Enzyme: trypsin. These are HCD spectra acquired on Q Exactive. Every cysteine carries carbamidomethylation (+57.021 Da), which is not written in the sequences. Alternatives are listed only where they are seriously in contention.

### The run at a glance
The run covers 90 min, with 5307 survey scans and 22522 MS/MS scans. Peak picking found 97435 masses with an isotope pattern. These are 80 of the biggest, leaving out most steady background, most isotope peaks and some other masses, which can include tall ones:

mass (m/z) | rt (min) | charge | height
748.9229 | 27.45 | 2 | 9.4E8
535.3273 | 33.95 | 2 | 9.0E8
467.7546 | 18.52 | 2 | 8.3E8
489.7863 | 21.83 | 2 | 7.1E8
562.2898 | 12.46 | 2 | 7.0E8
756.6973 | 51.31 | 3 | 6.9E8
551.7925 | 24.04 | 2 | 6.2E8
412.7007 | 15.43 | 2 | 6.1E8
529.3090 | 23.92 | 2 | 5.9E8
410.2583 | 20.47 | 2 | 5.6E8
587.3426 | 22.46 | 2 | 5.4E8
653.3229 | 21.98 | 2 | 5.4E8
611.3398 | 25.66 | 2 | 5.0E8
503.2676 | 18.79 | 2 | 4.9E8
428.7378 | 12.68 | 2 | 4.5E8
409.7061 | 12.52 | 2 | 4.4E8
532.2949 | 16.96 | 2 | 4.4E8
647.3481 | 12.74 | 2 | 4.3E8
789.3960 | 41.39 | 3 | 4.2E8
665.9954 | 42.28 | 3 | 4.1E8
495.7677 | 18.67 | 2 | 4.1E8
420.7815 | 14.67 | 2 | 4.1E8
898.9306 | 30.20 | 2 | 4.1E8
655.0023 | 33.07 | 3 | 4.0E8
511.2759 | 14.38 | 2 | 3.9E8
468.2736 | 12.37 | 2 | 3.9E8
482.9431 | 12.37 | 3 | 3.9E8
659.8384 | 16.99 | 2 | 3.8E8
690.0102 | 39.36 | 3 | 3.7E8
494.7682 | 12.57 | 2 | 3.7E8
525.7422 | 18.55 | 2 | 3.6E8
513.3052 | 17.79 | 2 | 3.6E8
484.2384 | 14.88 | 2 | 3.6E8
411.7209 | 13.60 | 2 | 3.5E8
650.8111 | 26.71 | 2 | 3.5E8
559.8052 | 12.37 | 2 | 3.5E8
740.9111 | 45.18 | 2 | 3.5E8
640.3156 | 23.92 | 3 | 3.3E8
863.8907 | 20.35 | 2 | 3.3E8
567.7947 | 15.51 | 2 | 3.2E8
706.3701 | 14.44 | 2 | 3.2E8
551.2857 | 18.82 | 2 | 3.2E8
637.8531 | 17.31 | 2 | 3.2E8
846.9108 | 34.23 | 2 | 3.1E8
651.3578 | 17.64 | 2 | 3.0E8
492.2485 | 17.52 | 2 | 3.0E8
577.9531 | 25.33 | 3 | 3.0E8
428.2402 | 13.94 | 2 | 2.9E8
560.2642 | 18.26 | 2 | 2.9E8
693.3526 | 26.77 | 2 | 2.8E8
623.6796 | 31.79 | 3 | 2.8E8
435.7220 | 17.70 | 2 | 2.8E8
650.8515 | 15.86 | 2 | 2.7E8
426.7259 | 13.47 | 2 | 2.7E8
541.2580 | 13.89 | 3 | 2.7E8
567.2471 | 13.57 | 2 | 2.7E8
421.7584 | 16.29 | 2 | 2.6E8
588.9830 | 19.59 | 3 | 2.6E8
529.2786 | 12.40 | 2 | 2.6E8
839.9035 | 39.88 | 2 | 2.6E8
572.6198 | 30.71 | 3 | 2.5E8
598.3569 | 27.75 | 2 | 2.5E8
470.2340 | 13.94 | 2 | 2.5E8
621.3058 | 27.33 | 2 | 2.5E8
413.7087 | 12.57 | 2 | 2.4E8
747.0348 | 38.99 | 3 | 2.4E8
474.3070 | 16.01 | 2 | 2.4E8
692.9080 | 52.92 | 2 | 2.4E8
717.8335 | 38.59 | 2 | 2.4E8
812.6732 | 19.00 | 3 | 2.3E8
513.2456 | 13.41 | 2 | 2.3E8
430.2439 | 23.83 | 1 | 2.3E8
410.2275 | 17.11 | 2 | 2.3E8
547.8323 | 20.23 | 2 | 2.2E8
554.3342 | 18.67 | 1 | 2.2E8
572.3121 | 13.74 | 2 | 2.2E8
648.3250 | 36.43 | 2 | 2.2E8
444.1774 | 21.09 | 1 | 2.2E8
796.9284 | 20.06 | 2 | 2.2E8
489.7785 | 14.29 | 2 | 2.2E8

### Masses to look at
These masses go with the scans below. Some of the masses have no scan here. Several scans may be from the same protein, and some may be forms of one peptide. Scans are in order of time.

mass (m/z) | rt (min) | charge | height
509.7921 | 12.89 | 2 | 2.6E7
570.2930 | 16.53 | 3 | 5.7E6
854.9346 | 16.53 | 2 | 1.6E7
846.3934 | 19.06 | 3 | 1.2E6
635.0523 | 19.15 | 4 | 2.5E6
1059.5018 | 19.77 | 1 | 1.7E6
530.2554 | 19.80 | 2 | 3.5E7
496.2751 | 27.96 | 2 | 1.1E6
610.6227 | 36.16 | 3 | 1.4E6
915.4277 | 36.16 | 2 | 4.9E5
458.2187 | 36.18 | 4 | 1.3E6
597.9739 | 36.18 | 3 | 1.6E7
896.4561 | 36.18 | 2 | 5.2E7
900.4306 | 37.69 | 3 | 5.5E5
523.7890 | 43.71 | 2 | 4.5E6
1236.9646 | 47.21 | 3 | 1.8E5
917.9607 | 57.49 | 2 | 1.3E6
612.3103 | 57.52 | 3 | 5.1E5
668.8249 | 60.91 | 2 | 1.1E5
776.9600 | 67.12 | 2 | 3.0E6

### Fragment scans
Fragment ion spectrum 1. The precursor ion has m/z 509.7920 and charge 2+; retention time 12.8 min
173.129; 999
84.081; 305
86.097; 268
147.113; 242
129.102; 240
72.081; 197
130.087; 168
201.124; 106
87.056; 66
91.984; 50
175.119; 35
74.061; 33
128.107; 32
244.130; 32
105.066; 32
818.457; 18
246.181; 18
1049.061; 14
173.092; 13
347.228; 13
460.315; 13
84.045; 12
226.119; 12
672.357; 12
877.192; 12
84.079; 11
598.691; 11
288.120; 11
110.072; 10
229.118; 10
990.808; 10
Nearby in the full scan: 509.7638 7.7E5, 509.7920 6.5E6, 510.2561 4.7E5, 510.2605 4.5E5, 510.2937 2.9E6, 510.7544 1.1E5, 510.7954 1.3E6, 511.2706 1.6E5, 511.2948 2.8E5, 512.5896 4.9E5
Shortlist:
#1 SIDKDLTVK - fair
Peak identities:
m/z 72.081: Imm-V
m/z 74.061: Imm-T
m/z 84.081: Imm-K-17
m/z 86.097: Imm-L/I
m/z 129.102: y1-18
m/z 130.087: y1-17
m/z 147.113: y1
m/z 173.129: a2
m/z 201.124: b2
m/z 229.118: internal ID
m/z 244.130: internal DK
m/z 246.181: y2
m/z 347.228: y3
m/z 460.315: y4
m/z 672.357: b6
m/z 818.457: y7

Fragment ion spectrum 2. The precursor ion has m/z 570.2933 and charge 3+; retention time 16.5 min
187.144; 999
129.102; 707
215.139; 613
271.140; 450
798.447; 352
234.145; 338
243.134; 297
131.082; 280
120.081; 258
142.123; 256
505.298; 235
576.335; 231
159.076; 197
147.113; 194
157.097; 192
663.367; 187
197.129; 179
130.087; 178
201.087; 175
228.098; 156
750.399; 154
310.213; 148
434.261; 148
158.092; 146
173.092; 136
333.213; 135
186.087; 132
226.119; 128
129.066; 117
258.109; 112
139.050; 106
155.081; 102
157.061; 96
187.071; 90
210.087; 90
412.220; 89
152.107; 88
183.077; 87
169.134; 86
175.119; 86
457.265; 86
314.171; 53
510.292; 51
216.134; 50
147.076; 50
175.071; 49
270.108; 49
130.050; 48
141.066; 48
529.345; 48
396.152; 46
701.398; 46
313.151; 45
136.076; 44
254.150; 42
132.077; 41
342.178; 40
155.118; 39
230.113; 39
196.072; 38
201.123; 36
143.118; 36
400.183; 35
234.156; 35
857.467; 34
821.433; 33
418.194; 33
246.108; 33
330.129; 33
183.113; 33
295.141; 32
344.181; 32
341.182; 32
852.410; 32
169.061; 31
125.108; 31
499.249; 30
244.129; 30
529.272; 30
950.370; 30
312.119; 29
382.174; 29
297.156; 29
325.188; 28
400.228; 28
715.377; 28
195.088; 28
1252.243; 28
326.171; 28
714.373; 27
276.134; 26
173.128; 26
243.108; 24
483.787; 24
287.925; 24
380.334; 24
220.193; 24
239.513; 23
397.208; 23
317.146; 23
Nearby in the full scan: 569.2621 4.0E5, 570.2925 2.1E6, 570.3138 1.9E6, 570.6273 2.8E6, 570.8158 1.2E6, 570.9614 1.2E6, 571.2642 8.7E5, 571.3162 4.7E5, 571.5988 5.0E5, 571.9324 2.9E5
Shortlist:
#1 LTLEAEGSSASSAATVSK - firm
Peak identities:
m/z 129.102: y1-18
m/z 130.087: y1-17
m/z 147.113: y1
m/z 187.144: a2
m/z 197.129: b2-18
m/z 215.139: b2
m/z 216.134: y2-18
m/z 226.119: internal AAT-18
m/z 228.098: internal SSA-18
m/z 230.113: internal SAA
m/z 234.145: y2
m/z 244.129: internal AAT
m/z 246.108: internal SSA
m/z 258.109: internal AEG
m/z 310.213: b3-18
m/z 312.119: internal EAE-18
m/z 314.171: internal LEA
m/z 317.146: internal ASSA
m/z 326.171: internal TLE-18
m/z 330.129: internal EAE
m/z 333.213: y3
m/z 344.181: internal TLE
m/z 434.261: y4
m/z 457.265: b4
m/z 505.298: y5
m/z 510.292: b5-18
m/z 576.335: y6
m/z 663.367: y7
m/z 714.373: b7
m/z 750.399: y8
m/z 821.433: y9
Likely interfering peptide: GVNAPGDVALAR/2 at m/z 570.31, with b2 157.097, y1 175.119, b3 271.140, b4 342.178, y5 529.345, y7 701.398, y8 798.447

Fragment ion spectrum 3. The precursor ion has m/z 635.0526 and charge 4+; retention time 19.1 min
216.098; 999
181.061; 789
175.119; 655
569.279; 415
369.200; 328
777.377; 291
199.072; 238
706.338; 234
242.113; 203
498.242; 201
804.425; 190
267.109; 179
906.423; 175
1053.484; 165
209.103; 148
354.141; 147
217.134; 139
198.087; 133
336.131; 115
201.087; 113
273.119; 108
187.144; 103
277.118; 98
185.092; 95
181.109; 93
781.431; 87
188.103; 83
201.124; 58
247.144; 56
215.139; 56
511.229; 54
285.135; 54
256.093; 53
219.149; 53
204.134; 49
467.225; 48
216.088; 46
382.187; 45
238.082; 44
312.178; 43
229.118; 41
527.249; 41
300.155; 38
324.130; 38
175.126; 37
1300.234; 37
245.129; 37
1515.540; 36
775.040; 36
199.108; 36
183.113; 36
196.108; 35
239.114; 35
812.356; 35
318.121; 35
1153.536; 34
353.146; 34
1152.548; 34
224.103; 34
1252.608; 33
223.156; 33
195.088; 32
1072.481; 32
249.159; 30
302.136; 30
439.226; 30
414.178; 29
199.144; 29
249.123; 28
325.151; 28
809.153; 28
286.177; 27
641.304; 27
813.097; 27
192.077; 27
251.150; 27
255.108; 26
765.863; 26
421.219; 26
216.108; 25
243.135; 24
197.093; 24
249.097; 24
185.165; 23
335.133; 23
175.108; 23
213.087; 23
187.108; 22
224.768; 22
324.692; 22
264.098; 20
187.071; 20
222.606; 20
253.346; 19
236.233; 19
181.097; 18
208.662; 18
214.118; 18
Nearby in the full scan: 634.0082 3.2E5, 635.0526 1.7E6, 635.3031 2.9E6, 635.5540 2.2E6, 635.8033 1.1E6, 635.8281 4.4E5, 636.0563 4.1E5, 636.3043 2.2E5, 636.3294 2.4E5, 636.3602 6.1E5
Shortlist:
#1 SQGTTPFHETAEVVFEAHAEGHR - firm
Peak identities:
m/z 175.119: y1
m/z 181.097: internal TP-18
m/z 181.109: internal AH-28
m/z 187.071: internal EG
m/z 188.103: a2
m/z 195.088: internal GH
m/z 198.087: b2-18
m/z 199.072: b2-17
m/z 199.108: internal TP
m/z 199.144: internal VV
m/z 201.087: internal AE
m/z 201.124: internal EV-28
m/z 209.103: internal AH
m/z 216.098: b2
m/z 217.134: internal PF-28
m/z 219.149: internal VF-28
m/z 229.118: internal EV
m/z 239.114: internal HE-28
m/z 245.129: internal PF
m/z 247.144: internal VF
m/z 249.097: internal HE-18
m/z 249.123: internal FE-28
m/z 255.108: b3-18
m/z 256.093: b3-17
m/z 267.109: internal HE
m/z 273.119: b3
m/z 277.118: internal FE
m/z 285.135: internal FH
m/z 300.155: internal TTP
m/z 302.136: internal ETA
m/z 312.178: y2
m/z 324.130: internal EGH
m/z 369.200: y3
m/z 382.187: internal PFH
m/z 414.178: internal FHE
m/z 498.242: y4
m/z 511.229: internal PFHE
m/z 527.249: y9^2
m/z 569.279: y5
m/z 706.338: y6
m/z 777.377: y7
m/z 906.423: y8
m/z 1053.484: y9
m/z 1152.548: y10

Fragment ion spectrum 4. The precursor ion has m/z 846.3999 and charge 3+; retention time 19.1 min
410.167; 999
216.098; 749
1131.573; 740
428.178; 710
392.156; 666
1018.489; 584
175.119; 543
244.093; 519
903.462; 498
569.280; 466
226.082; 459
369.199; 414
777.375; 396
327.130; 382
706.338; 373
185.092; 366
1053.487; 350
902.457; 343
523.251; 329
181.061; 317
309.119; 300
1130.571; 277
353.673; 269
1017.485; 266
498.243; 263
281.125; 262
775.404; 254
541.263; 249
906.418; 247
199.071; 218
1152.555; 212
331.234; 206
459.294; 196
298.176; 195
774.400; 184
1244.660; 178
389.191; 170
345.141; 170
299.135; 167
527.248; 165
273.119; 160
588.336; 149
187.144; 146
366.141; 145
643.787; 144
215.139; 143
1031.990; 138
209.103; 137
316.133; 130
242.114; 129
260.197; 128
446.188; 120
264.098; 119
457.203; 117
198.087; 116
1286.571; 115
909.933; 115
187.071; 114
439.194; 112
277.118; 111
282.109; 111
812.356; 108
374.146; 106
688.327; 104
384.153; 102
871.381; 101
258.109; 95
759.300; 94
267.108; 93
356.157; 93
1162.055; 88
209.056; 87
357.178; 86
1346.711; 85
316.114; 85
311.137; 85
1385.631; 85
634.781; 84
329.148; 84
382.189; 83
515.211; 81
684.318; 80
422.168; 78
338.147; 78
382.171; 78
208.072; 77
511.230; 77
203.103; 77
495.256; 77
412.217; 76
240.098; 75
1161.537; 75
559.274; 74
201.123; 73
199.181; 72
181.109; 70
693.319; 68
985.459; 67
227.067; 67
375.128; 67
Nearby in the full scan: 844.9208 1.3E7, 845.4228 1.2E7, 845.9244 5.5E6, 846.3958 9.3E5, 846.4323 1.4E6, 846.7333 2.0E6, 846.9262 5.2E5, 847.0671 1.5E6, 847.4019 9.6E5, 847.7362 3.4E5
The same neutral mass as scan 3, at another charge and at about the same time. The peaks in common include that scan's y4, y5, y6, y7, y8, y9, y9^2 and y10.
Shortlist:
#1 SQGTTPFHETAEVVFEAHAEGHR - firm
Peak identities:
m/z 175.119: y1
m/z 198.087: b2-18
m/z 199.071: b2-17
m/z 216.098: b2
m/z 240.098: internal AEG-18
m/z 258.109: internal AEG
m/z 273.119: b3
m/z 338.147: internal EAH
m/z 353.673: y6^2
m/z 356.157: b4-18
m/z 357.178: internal GTTP
m/z 369.199: y3
m/z 382.189: internal PFH
m/z 389.191: y7^2
m/z 439.194: internal HETA
m/z 457.203: b5-18
m/z 498.243: y4
m/z 511.230: internal PFHE
m/z 527.248: y9^2
m/z 569.280: y5
m/z 634.781: b12-18^2
m/z 643.787: b12^2
m/z 684.318: b13-18^2
m/z 688.327: y6-18
m/z 693.319: b13^2
m/z 706.338: y6
m/z 777.375: y7
m/z 906.418: y8
m/z 909.933: y16^2
m/z 1031.990: y18^2
m/z 1053.487: y9
m/z 1152.555: y10
m/z 1286.571: b12
m/z 1385.631: b13
Likely interfering peptide: ENTTIIDGAGEEQAIK/2 at m/z 844.92, with b2 244.093, y2 260.197, y3 331.234, b3 345.141, b4 446.188, y4 459.294, b5 559.274, y5 588.336, y7 774.400, y9 902.457, y10 1017.485, y11 1130.571

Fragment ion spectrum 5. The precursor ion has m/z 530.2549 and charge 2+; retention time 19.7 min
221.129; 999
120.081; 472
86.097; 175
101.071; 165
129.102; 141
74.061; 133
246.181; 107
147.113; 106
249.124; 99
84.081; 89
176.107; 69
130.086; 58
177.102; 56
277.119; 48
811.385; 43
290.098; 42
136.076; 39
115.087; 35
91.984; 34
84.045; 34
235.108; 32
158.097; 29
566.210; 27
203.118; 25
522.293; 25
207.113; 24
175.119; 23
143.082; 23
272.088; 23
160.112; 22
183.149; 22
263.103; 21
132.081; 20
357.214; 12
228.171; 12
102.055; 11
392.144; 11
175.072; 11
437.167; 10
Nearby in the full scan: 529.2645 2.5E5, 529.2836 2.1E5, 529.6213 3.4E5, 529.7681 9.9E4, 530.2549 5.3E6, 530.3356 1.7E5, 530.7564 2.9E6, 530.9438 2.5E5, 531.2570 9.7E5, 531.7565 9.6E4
Shortlist:
#1 TFSSDFEVK - firm
Peak identities:
m/z 74.061: a1
m/z 84.045: Imm-E-18
m/z 84.081: Imm-K-17
m/z 102.055: Imm-E
m/z 120.081: Imm-F
m/z 129.102: y1-18
m/z 130.086: y1-17
m/z 147.113: y1
m/z 175.072: internal SS
m/z 207.113: internal FS-28
m/z 221.129: a2
m/z 228.171: y2-18
m/z 235.108: internal FS
m/z 246.181: y2
m/z 249.124: b2
m/z 263.103: internal DF
m/z 272.088: internal SSD-18
m/z 277.119: internal FE
m/z 290.098: internal SSD
m/z 357.214: y3-18
m/z 392.144: internal DFE
m/z 437.167: internal FSSD
m/z 522.293: y4
m/z 811.385: y7

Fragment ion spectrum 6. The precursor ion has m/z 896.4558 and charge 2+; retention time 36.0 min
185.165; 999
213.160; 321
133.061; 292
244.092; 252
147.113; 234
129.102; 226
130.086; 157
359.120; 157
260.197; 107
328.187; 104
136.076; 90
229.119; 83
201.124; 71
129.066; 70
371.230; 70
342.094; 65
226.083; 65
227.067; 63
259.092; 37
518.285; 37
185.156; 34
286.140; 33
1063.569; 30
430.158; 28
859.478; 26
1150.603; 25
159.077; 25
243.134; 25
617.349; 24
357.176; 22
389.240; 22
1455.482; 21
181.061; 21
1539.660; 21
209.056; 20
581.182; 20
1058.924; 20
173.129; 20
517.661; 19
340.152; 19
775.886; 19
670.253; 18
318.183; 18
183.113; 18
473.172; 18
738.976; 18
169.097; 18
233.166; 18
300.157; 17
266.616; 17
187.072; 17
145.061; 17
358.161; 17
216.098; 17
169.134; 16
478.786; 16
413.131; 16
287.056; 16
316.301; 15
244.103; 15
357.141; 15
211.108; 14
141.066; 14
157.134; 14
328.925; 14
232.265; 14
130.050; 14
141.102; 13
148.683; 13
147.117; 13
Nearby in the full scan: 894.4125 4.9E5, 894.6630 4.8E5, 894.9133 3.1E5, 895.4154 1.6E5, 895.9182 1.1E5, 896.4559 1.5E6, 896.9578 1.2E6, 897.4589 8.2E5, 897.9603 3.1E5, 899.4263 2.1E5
Shortlist:
#1 VIDQDASGFIEVEELK - firm
Peak identities:
m/z 129.102: y1-18
m/z 130.086: y1-17
m/z 141.066: internal AS-18
m/z 145.061: internal SG
m/z 147.113: y1
m/z 159.077: internal AS
m/z 185.165: a2
m/z 187.072: internal DA
m/z 201.124: internal ID-28
m/z 213.160: b2
m/z 216.098: internal ASG
m/z 229.119: internal ID
m/z 243.134: internal IE
m/z 244.092: internal DQ
m/z 259.092: internal EE
m/z 260.197: y2
m/z 318.183: internal GFI
m/z 328.187: b3
m/z 340.152: internal EVE-18
m/z 357.176: internal IDQ
m/z 358.161: internal EVE
m/z 359.120: internal DQD
m/z 371.230: y3-18
m/z 389.240: y3
m/z 430.158: internal DQDA
m/z 518.285: y4
m/z 617.349: y5
m/z 859.478: y7
m/z 1063.569: y9
m/z 1150.603: y10

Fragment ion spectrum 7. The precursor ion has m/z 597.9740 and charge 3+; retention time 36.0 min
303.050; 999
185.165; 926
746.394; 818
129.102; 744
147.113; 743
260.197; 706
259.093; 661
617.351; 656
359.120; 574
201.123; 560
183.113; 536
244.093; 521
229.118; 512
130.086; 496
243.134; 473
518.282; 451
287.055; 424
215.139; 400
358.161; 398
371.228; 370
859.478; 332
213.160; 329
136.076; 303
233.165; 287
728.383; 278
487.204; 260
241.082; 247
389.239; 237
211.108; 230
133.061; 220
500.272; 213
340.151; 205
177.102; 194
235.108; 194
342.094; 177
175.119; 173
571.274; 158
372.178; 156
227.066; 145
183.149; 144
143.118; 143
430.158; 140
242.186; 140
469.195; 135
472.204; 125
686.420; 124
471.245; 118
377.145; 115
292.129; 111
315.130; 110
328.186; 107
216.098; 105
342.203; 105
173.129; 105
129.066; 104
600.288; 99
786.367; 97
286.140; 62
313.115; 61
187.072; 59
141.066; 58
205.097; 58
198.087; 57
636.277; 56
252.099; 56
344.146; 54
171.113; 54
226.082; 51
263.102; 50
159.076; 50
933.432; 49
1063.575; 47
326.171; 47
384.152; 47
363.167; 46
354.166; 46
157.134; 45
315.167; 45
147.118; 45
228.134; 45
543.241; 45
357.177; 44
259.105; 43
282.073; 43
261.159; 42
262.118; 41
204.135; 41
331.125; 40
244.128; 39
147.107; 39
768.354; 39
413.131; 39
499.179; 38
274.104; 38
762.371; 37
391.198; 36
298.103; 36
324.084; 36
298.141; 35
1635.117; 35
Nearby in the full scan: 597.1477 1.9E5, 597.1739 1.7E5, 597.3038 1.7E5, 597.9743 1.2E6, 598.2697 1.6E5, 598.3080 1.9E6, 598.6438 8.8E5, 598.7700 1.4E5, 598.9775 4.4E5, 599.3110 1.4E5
Same neutral mass as scan 6, at another charge and at about the same time. Recurring here: that scan's b3, y1, y2, y3, y4, y5, y7 and y9.
Shortlist:
#1 VIDQDASGFIEVEELK - firm
Peak identities:
m/z 129.102: y1-18
m/z 130.086: y1-17
m/z 147.113: y1
m/z 185.165: a2
m/z 198.087: internal ASG-18
m/z 213.160: b2
m/z 216.098: internal ASG
m/z 242.186: y2-18
m/z 260.197: y2
m/z 274.104: internal DAS
m/z 292.129: internal SGF
m/z 315.130: internal QDA
m/z 328.186: b3
m/z 331.125: internal DASG
m/z 340.151: internal EVE-18
m/z 342.203: internal IEV
m/z 354.166: internal EEL-18
m/z 357.177: internal IDQ
m/z 358.161: internal EVE
m/z 359.120: internal DQD
m/z 363.167: internal ASGF
m/z 371.228: y3-18
m/z 372.178: internal EEL
m/z 389.239: y3
m/z 430.158: internal DQDA
m/z 471.245: internal IEVE
m/z 472.204: internal IDQD
m/z 487.204: internal EVEE
m/z 500.272: y4-18
m/z 518.282: y4
m/z 571.274: b5
m/z 617.351: y5
m/z 728.383: y6-18
m/z 746.394: y6
m/z 768.354: b8-18
m/z 786.367: b8
m/z 859.478: y7
m/z 933.432: b9
m/z 1063.575: y9

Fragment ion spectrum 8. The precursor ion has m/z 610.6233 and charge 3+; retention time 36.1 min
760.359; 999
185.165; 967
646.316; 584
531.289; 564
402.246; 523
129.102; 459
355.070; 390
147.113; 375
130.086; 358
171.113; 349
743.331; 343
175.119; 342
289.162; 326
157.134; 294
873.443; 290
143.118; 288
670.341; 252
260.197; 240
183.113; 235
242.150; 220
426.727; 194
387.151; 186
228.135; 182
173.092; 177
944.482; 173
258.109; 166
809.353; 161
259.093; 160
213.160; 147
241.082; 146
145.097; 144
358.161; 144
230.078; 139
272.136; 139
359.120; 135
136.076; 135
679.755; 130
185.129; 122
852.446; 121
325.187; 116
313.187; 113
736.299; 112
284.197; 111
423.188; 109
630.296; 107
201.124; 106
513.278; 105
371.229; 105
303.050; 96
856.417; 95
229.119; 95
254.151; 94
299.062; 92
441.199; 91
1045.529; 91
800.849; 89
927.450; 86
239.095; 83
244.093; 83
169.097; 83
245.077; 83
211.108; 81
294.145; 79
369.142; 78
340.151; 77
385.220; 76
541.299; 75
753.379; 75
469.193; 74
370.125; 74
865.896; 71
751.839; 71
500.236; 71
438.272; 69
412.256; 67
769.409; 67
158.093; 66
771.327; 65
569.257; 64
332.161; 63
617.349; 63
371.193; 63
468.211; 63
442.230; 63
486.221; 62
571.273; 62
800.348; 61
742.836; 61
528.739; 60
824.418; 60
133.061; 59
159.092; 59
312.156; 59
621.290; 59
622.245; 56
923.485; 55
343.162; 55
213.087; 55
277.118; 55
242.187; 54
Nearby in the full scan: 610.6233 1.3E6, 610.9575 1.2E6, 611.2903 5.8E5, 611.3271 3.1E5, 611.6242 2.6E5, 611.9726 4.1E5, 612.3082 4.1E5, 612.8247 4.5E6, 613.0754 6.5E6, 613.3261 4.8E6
Shortlist:
#1 VIDQDASGFIEVEELK plus a calcium ion in place of two protons (+37.947 Da), site not determined - tentative
Peak identities:
m/z 129.102: y1-18
m/z 130.086: y1-17
m/z 147.113: y1
m/z 185.165: a2
m/z 213.160: b2
m/z 242.187: y2-18
m/z 260.197: y2
m/z 340.151: internal VEE-18
m/z 358.161: internal VEE
m/z 359.120: internal DQD
m/z 371.229: y3-18
m/z 571.273: b5
m/z 617.349: y5
m/z 621.290: y11-18^2
m/z 630.296: y11^2
m/z 742.836: y13-18^2
m/z 743.331: y13-17^2
m/z 751.839: y13^2
m/z 800.348: y14-18^2
m/z 800.849: y14-18^2+i
m/z 809.353: y14^2
m/z 865.896: y15^2

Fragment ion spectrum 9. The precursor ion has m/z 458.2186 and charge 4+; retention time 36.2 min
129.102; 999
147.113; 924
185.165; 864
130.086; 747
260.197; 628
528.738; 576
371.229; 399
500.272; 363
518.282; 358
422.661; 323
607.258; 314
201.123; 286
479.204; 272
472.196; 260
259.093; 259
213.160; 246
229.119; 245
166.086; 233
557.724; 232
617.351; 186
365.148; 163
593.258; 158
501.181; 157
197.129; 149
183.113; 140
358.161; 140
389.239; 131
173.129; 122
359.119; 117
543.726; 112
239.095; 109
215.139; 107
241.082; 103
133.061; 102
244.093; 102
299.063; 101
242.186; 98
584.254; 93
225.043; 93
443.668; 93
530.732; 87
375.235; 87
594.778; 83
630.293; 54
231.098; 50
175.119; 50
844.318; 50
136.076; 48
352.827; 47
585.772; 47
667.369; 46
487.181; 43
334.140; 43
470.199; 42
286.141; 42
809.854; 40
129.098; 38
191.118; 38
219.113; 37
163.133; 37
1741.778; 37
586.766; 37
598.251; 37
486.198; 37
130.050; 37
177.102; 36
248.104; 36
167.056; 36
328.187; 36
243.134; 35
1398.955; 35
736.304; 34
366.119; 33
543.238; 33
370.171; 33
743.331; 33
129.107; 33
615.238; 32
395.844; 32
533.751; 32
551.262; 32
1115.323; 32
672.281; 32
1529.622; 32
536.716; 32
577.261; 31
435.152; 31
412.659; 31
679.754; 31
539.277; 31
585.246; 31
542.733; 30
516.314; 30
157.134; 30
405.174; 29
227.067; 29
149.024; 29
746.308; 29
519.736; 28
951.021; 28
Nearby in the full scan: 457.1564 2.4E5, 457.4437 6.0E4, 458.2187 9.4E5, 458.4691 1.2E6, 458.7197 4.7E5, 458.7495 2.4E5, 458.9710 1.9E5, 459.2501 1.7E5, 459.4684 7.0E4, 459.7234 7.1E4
Compared with scan 7, the neutral mass is about 37.95 Da heavier. Recurring here: scan 7's b2, b3, y1, y2, y3, y4 and y5.
Shortlist:
#1 VIDQDASGFIEVEELK with a calcium ion in place of two protons (+37.947 Da); the site is not settled - good
Peak identities:
m/z 129.102: y1-18
m/z 130.086: y1-17
m/z 147.113: y1
m/z 185.165: a2
m/z 213.160: b2
m/z 242.186: y2-18
m/z 260.197: y2
m/z 328.187: b3
m/z 358.161: internal VEE
m/z 359.119: internal DQD
m/z 371.229: y3-18
m/z 389.239: y3
m/z 500.272: y4-18
m/z 518.282: y4
m/z 551.262: y9^2
m/z 585.772: y10-18^2
m/z 594.778: y10^2
m/z 617.351: y5
m/z 630.293: y11^2
m/z 743.331: y13-17^2

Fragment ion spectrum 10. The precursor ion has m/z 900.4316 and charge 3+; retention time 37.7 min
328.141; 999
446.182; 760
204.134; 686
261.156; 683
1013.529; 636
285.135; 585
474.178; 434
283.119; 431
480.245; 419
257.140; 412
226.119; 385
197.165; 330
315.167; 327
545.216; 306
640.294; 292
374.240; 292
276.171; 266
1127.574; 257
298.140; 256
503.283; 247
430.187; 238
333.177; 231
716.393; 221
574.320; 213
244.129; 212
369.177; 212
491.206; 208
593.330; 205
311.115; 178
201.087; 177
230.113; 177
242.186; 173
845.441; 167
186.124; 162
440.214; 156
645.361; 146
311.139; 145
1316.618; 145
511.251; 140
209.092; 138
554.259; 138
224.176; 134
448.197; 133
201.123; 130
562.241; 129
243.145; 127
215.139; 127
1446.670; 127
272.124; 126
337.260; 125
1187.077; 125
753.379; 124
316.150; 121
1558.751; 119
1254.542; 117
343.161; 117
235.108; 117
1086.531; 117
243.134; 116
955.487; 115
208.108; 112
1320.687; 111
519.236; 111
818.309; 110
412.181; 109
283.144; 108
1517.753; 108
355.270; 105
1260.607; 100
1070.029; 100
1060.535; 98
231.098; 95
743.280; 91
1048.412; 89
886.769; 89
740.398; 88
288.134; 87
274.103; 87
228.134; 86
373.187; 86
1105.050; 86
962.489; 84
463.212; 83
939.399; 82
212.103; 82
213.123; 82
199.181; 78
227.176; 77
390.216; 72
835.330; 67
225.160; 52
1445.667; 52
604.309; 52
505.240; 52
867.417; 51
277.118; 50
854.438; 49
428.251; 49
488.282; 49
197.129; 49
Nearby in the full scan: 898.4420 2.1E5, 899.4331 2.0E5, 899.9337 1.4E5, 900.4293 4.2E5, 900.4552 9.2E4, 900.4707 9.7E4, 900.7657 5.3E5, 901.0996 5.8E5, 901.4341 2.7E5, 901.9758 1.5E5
Shortlist:
#1 [+43.0058]-HFYASEGFTVDFKNPAEAAAEINK - good
Peak identities:
m/z 243.145: y2-18
m/z 244.129: y2-17
m/z 261.156: y2
m/z 272.124: internal AEA
m/z 274.103: internal SEG
m/z 298.140: internal PAE
m/z 316.150: internal TVD
m/z 328.141: b2
m/z 343.161: internal AEAA
m/z 369.177: internal PAEA
m/z 374.240: y3
m/z 390.216: internal FKN
m/z 412.181: internal NPAE
m/z 440.214: internal PAEAA
m/z 463.212: a3
m/z 491.206: b3
m/z 503.283: y4
m/z 505.240: internal DFKN
m/z 511.251: internal PAEAAA
m/z 562.241: b4
m/z 574.320: y5
m/z 645.361: y6
m/z 716.393: y7
m/z 835.330: b7
m/z 845.441: y8
m/z 1013.529: y10
m/z 1060.535: y20-18^2
m/z 1105.050: y21^2
m/z 1127.574: y11
m/z 1517.753: y14

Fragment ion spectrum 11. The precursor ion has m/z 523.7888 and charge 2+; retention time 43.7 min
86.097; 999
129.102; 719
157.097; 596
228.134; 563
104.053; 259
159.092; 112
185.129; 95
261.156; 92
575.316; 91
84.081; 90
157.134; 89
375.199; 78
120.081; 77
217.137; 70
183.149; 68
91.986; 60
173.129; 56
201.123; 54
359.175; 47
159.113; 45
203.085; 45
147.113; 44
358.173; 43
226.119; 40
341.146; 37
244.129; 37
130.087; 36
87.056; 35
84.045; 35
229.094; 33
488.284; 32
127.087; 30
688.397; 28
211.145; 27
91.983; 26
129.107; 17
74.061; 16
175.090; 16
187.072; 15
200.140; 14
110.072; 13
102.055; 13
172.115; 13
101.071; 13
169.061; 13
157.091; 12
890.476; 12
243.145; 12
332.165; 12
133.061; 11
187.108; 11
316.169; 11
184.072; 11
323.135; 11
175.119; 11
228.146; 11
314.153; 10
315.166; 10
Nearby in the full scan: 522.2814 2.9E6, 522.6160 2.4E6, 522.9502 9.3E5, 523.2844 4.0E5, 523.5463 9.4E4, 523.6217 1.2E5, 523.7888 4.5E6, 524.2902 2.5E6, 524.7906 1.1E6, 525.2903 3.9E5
Shortlist:
#1 [+43.0058]-LAMLSINNK - good
Peak identities:
m/z 84.081: Imm-K-17
m/z 86.097: Imm-L/I
m/z 87.056: Imm-N
m/z 104.053: Imm-M
m/z 129.102: a1
m/z 130.087: y1-17
m/z 147.113: y1
m/z 157.097: b1
m/z 173.129: internal LS-28
m/z 175.090: internal AM-28
m/z 200.140: a2
m/z 201.123: internal LS
m/z 203.085: internal AM
m/z 228.134: b2
m/z 229.094: internal NN
m/z 243.145: y2-18
m/z 244.129: y2-17
m/z 261.156: y2
m/z 314.153: internal MLS-18
m/z 315.166: internal SIN
m/z 316.169: internal AML
m/z 332.165: internal MLS
m/z 358.173: y3-17
m/z 359.175: b3
m/z 375.199: y3
m/z 488.284: y4
m/z 575.316: y5
m/z 688.397: y6
m/z 890.476: y8

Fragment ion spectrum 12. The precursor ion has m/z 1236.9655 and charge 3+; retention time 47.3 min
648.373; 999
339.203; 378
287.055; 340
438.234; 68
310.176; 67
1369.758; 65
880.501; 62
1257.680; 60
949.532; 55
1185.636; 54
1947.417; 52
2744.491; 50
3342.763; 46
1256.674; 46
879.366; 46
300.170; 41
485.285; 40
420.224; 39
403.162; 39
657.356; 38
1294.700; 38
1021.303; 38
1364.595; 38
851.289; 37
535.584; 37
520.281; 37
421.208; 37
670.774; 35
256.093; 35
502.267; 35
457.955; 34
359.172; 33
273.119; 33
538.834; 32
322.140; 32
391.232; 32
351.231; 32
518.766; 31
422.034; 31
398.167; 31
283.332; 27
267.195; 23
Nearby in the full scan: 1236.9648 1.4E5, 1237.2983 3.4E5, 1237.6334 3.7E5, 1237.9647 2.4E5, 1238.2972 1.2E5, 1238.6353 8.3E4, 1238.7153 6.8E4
Shortlist:
#1 LTGGRPQVAFSAALWDTGDAAGNTGPFTTSIPLQYK - good
Peak identities:
m/z 273.119: internal GNT
m/z 300.170: internal LW
m/z 310.176: y2
m/z 339.203: internal PLQ
m/z 403.162: internal WDT
m/z 420.224: y3-18
m/z 421.208: y3-17
m/z 438.234: y3
m/z 485.285: b5
m/z 502.267: internal PLQY
m/z 648.373: y5
m/z 880.501: b9
m/z 949.532: y8
m/z 1185.636: b12
m/z 1256.674: b13
m/z 1257.680: b13+i
m/z 1294.700: y11
m/z 1369.758: b14

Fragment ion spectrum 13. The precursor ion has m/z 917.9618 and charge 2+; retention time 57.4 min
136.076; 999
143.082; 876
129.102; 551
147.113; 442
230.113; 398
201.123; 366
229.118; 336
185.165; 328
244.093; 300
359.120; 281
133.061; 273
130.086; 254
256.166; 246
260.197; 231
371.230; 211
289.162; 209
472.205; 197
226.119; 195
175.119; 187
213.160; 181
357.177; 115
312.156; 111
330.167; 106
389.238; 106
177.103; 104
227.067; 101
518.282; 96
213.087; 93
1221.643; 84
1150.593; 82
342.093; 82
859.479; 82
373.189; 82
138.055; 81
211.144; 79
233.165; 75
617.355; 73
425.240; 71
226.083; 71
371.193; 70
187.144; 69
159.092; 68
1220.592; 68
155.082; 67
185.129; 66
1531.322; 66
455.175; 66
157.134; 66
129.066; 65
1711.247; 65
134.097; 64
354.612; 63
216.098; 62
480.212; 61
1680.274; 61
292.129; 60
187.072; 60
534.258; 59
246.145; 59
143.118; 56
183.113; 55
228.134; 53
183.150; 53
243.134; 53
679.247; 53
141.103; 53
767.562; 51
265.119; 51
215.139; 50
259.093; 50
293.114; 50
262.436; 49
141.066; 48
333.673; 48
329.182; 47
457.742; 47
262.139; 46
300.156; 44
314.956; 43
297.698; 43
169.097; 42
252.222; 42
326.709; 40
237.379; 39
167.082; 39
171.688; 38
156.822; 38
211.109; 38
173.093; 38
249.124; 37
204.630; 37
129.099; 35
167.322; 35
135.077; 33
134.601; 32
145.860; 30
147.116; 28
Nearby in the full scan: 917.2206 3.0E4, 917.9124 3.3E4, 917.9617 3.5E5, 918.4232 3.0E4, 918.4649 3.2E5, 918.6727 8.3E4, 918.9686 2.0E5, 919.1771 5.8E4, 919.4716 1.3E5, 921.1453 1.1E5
Compared with scan 7, this peptide measures about 43.01 Da heavier. The peaks in common include that scan's y1, y2, y3, y4, y5 and y7. Moved by the same mass: that scan's b2 to 256.166, b3 to 371.193.
Shortlist:
#1 [+43.0058]-VIDQDASGFIEVEELK - good
Peak identities:
m/z 129.102: y1-18
m/z 130.086: y1-17
m/z 143.082: b1
m/z 147.113: y1
m/z 216.098: internal ASG
m/z 256.166: b2
m/z 260.197: y2
m/z 292.129: internal SGF
m/z 357.177: internal IDQ
m/z 359.120: internal DQD
m/z 371.193: b3
m/z 371.230: y3-18
m/z 389.238: y3
m/z 472.205: internal IDQD
m/z 518.282: y4
m/z 617.355: y5
m/z 859.479: y7
m/z 1150.593: y10
m/z 1221.643: y11

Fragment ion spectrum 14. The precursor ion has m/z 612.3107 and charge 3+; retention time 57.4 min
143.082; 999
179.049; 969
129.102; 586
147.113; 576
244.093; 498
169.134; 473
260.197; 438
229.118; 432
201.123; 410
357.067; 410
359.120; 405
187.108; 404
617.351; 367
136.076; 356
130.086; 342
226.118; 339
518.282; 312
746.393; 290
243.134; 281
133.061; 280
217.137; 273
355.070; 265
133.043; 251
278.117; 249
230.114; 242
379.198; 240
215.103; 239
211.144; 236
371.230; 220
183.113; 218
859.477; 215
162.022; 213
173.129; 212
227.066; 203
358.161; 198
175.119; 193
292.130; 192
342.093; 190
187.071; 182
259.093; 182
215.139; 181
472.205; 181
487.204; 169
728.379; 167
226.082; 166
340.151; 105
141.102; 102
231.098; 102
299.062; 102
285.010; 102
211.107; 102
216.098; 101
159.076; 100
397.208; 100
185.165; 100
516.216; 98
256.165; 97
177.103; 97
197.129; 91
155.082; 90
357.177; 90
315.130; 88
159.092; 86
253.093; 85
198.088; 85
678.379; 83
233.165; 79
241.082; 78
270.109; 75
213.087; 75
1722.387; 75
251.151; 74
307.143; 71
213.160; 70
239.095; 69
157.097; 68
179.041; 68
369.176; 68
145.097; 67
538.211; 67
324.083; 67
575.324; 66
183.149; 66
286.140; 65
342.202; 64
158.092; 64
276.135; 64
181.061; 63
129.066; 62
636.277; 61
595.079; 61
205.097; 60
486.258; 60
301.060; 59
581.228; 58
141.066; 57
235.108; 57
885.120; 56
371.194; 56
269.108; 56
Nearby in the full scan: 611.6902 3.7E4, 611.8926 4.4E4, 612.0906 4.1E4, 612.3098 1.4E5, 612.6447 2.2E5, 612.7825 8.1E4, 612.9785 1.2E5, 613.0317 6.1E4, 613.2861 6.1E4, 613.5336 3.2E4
The same neutral mass as scan 13, at another charge and at about the same time. The peaks in common include scan 13's b1, b2, b3, y1, y2, y4, y5 and y7.
Shortlist:
#1 [+43.0058]-VIDQDASGFIEVEELK - good
Peak identities:
m/z 129.102: y1-18
m/z 130.086: y1-17
m/z 143.082: b1
m/z 147.113: y1
m/z 198.088: internal ASG-18
m/z 216.098: internal ASG
m/z 256.165: b2
m/z 260.197: y2
m/z 292.130: internal SGF
m/z 315.130: internal QDA
m/z 340.151: internal EVE-18
m/z 342.202: internal IEV
m/z 357.177: internal IDQ
m/z 358.161: internal EVE
m/z 359.120: internal DQD
m/z 371.194: b3
m/z 371.230: y3-18
m/z 472.205: internal IDQD
m/z 487.204: internal EVEE
m/z 518.282: y4
m/z 617.351: y5
m/z 728.379: y6-18
m/z 746.393: y6
m/z 859.477: y7

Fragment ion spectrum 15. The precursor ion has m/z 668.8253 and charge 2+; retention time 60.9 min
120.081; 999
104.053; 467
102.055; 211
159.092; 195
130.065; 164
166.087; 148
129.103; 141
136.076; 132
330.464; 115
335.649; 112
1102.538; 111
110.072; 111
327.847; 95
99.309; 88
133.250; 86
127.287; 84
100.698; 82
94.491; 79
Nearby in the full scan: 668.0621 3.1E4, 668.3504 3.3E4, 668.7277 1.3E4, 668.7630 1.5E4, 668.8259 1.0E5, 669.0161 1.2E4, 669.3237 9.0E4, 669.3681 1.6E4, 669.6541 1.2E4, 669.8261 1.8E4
Shortlist:
#1 KRNQGTGYEHF - tentative
Peak identities:
m/z 102.055: Imm-E
m/z 110.072: Imm-H
m/z 120.081: Imm-F
m/z 136.076: Imm-Y
m/z 166.087: y1

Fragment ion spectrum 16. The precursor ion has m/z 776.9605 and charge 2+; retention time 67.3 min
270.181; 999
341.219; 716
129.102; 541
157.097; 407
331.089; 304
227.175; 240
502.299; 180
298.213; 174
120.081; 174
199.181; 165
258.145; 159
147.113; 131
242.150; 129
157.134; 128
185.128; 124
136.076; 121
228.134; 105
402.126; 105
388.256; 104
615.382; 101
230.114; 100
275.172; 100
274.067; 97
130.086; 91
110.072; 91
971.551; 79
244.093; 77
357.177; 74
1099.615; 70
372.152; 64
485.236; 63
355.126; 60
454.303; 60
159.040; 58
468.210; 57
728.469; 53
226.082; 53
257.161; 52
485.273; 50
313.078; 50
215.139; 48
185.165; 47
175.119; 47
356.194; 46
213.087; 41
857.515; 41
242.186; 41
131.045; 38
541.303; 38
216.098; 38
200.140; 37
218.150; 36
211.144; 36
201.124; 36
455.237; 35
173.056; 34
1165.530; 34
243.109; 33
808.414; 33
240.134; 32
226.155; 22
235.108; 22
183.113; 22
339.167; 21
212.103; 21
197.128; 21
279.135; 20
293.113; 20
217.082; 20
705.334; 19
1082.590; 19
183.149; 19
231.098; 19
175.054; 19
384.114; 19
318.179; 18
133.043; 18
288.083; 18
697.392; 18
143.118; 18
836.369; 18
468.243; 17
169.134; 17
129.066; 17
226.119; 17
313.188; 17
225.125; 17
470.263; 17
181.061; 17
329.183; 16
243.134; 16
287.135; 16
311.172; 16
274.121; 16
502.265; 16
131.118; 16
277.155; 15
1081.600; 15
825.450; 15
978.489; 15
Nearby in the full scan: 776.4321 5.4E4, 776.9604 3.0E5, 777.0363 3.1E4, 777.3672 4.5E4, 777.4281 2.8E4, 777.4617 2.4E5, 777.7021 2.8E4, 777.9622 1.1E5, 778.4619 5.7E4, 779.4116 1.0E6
Shortlist:
#1 [+43.0058]-IIAIQNEILNLQK - good
Peak identities:
m/z 129.102: a1
m/z 130.086: y1-17
m/z 147.113: y1
m/z 157.097: b1
m/z 157.134: internal IA-28
m/z 185.128: internal IA
m/z 199.181: internal IL-28
m/z 200.140: internal LN-28
m/z 215.139: internal EI-28
m/z 216.098: internal NE-28
m/z 225.125: internal EI-18
m/z 226.082: internal NE-18
m/z 227.175: internal IL
m/z 228.134: internal LN
m/z 242.150: internal IQ
m/z 242.186: a2
m/z 243.109: internal QN
m/z 243.134: internal EI
m/z 244.093: internal NE
m/z 257.161: y2-18
m/z 258.145: y2-17
m/z 270.181: b2
m/z 275.172: y2
m/z 298.213: internal IAI
m/z 313.188: internal AIQ
m/z 339.167: internal NEI-18
m/z 341.219: b3
m/z 356.194: internal IQN
m/z 357.177: internal NEI
m/z 372.152: internal QNE
m/z 388.256: y3
m/z 454.303: b4
m/z 470.263: internal NEIL
m/z 485.236: internal IQNE
m/z 485.273: y4-17
m/z 502.299: y4
m/z 541.303: y9-18^2
m/z 615.382: y5
m/z 728.469: y6
m/z 808.414: b7-17
m/z 825.450: b7
m/z 857.515: y7
m/z 971.551: y8
m/z 1081.600: y9-18
m/z 1082.590: y9-17
m/z 1099.615: y9

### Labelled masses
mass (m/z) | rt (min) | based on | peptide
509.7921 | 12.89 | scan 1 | SIDKDLTVK (uncertain)
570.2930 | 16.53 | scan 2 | LTLEAEGSSASSAATVSK
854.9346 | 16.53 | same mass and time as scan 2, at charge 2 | LTLEAEGSSASSAATVSK
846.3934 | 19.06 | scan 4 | SQGTTPFHETAEVVFEAHAEGHR
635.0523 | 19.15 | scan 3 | SQGTTPFHETAEVVFEAHAEGHR
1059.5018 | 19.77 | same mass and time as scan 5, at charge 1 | TFSSDFEVK
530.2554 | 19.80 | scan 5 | TFSSDFEVK
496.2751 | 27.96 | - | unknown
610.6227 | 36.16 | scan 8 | VIDQDASGFIEVEELK + a calcium ion in place of two protons (+37.947 Da) (site open) (only a guess)
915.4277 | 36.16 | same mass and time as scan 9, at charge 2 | VIDQDASGFIEVEELK + a calcium ion in place of two protons (+37.947 Da) (site open)
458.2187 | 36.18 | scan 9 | VIDQDASGFIEVEELK and a calcium ion in place of two protons (+37.947 Da), position not fixed by the fragments
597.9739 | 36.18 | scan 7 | VIDQDASGFIEVEELK
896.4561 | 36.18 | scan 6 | VIDQDASGFIEVEELK
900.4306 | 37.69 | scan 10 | [+43.0058]-HFYASEGFTVDFKNPAEAAAEINK
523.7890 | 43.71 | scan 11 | [+43.0058]-LAMLSINNK
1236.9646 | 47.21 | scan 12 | LTGGRPQVAFSAALWDTGDAAGNTGPFTTSIPLQYK
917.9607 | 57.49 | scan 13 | [+43.0058]-VIDQDASGFIEVEELK
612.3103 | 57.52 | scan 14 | [+43.0058]-VIDQDASGFIEVEELK
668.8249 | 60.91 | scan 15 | KRNQGTGYEHF (uncertain)
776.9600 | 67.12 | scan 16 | [+43.0058]-IIAIQNEILNLQK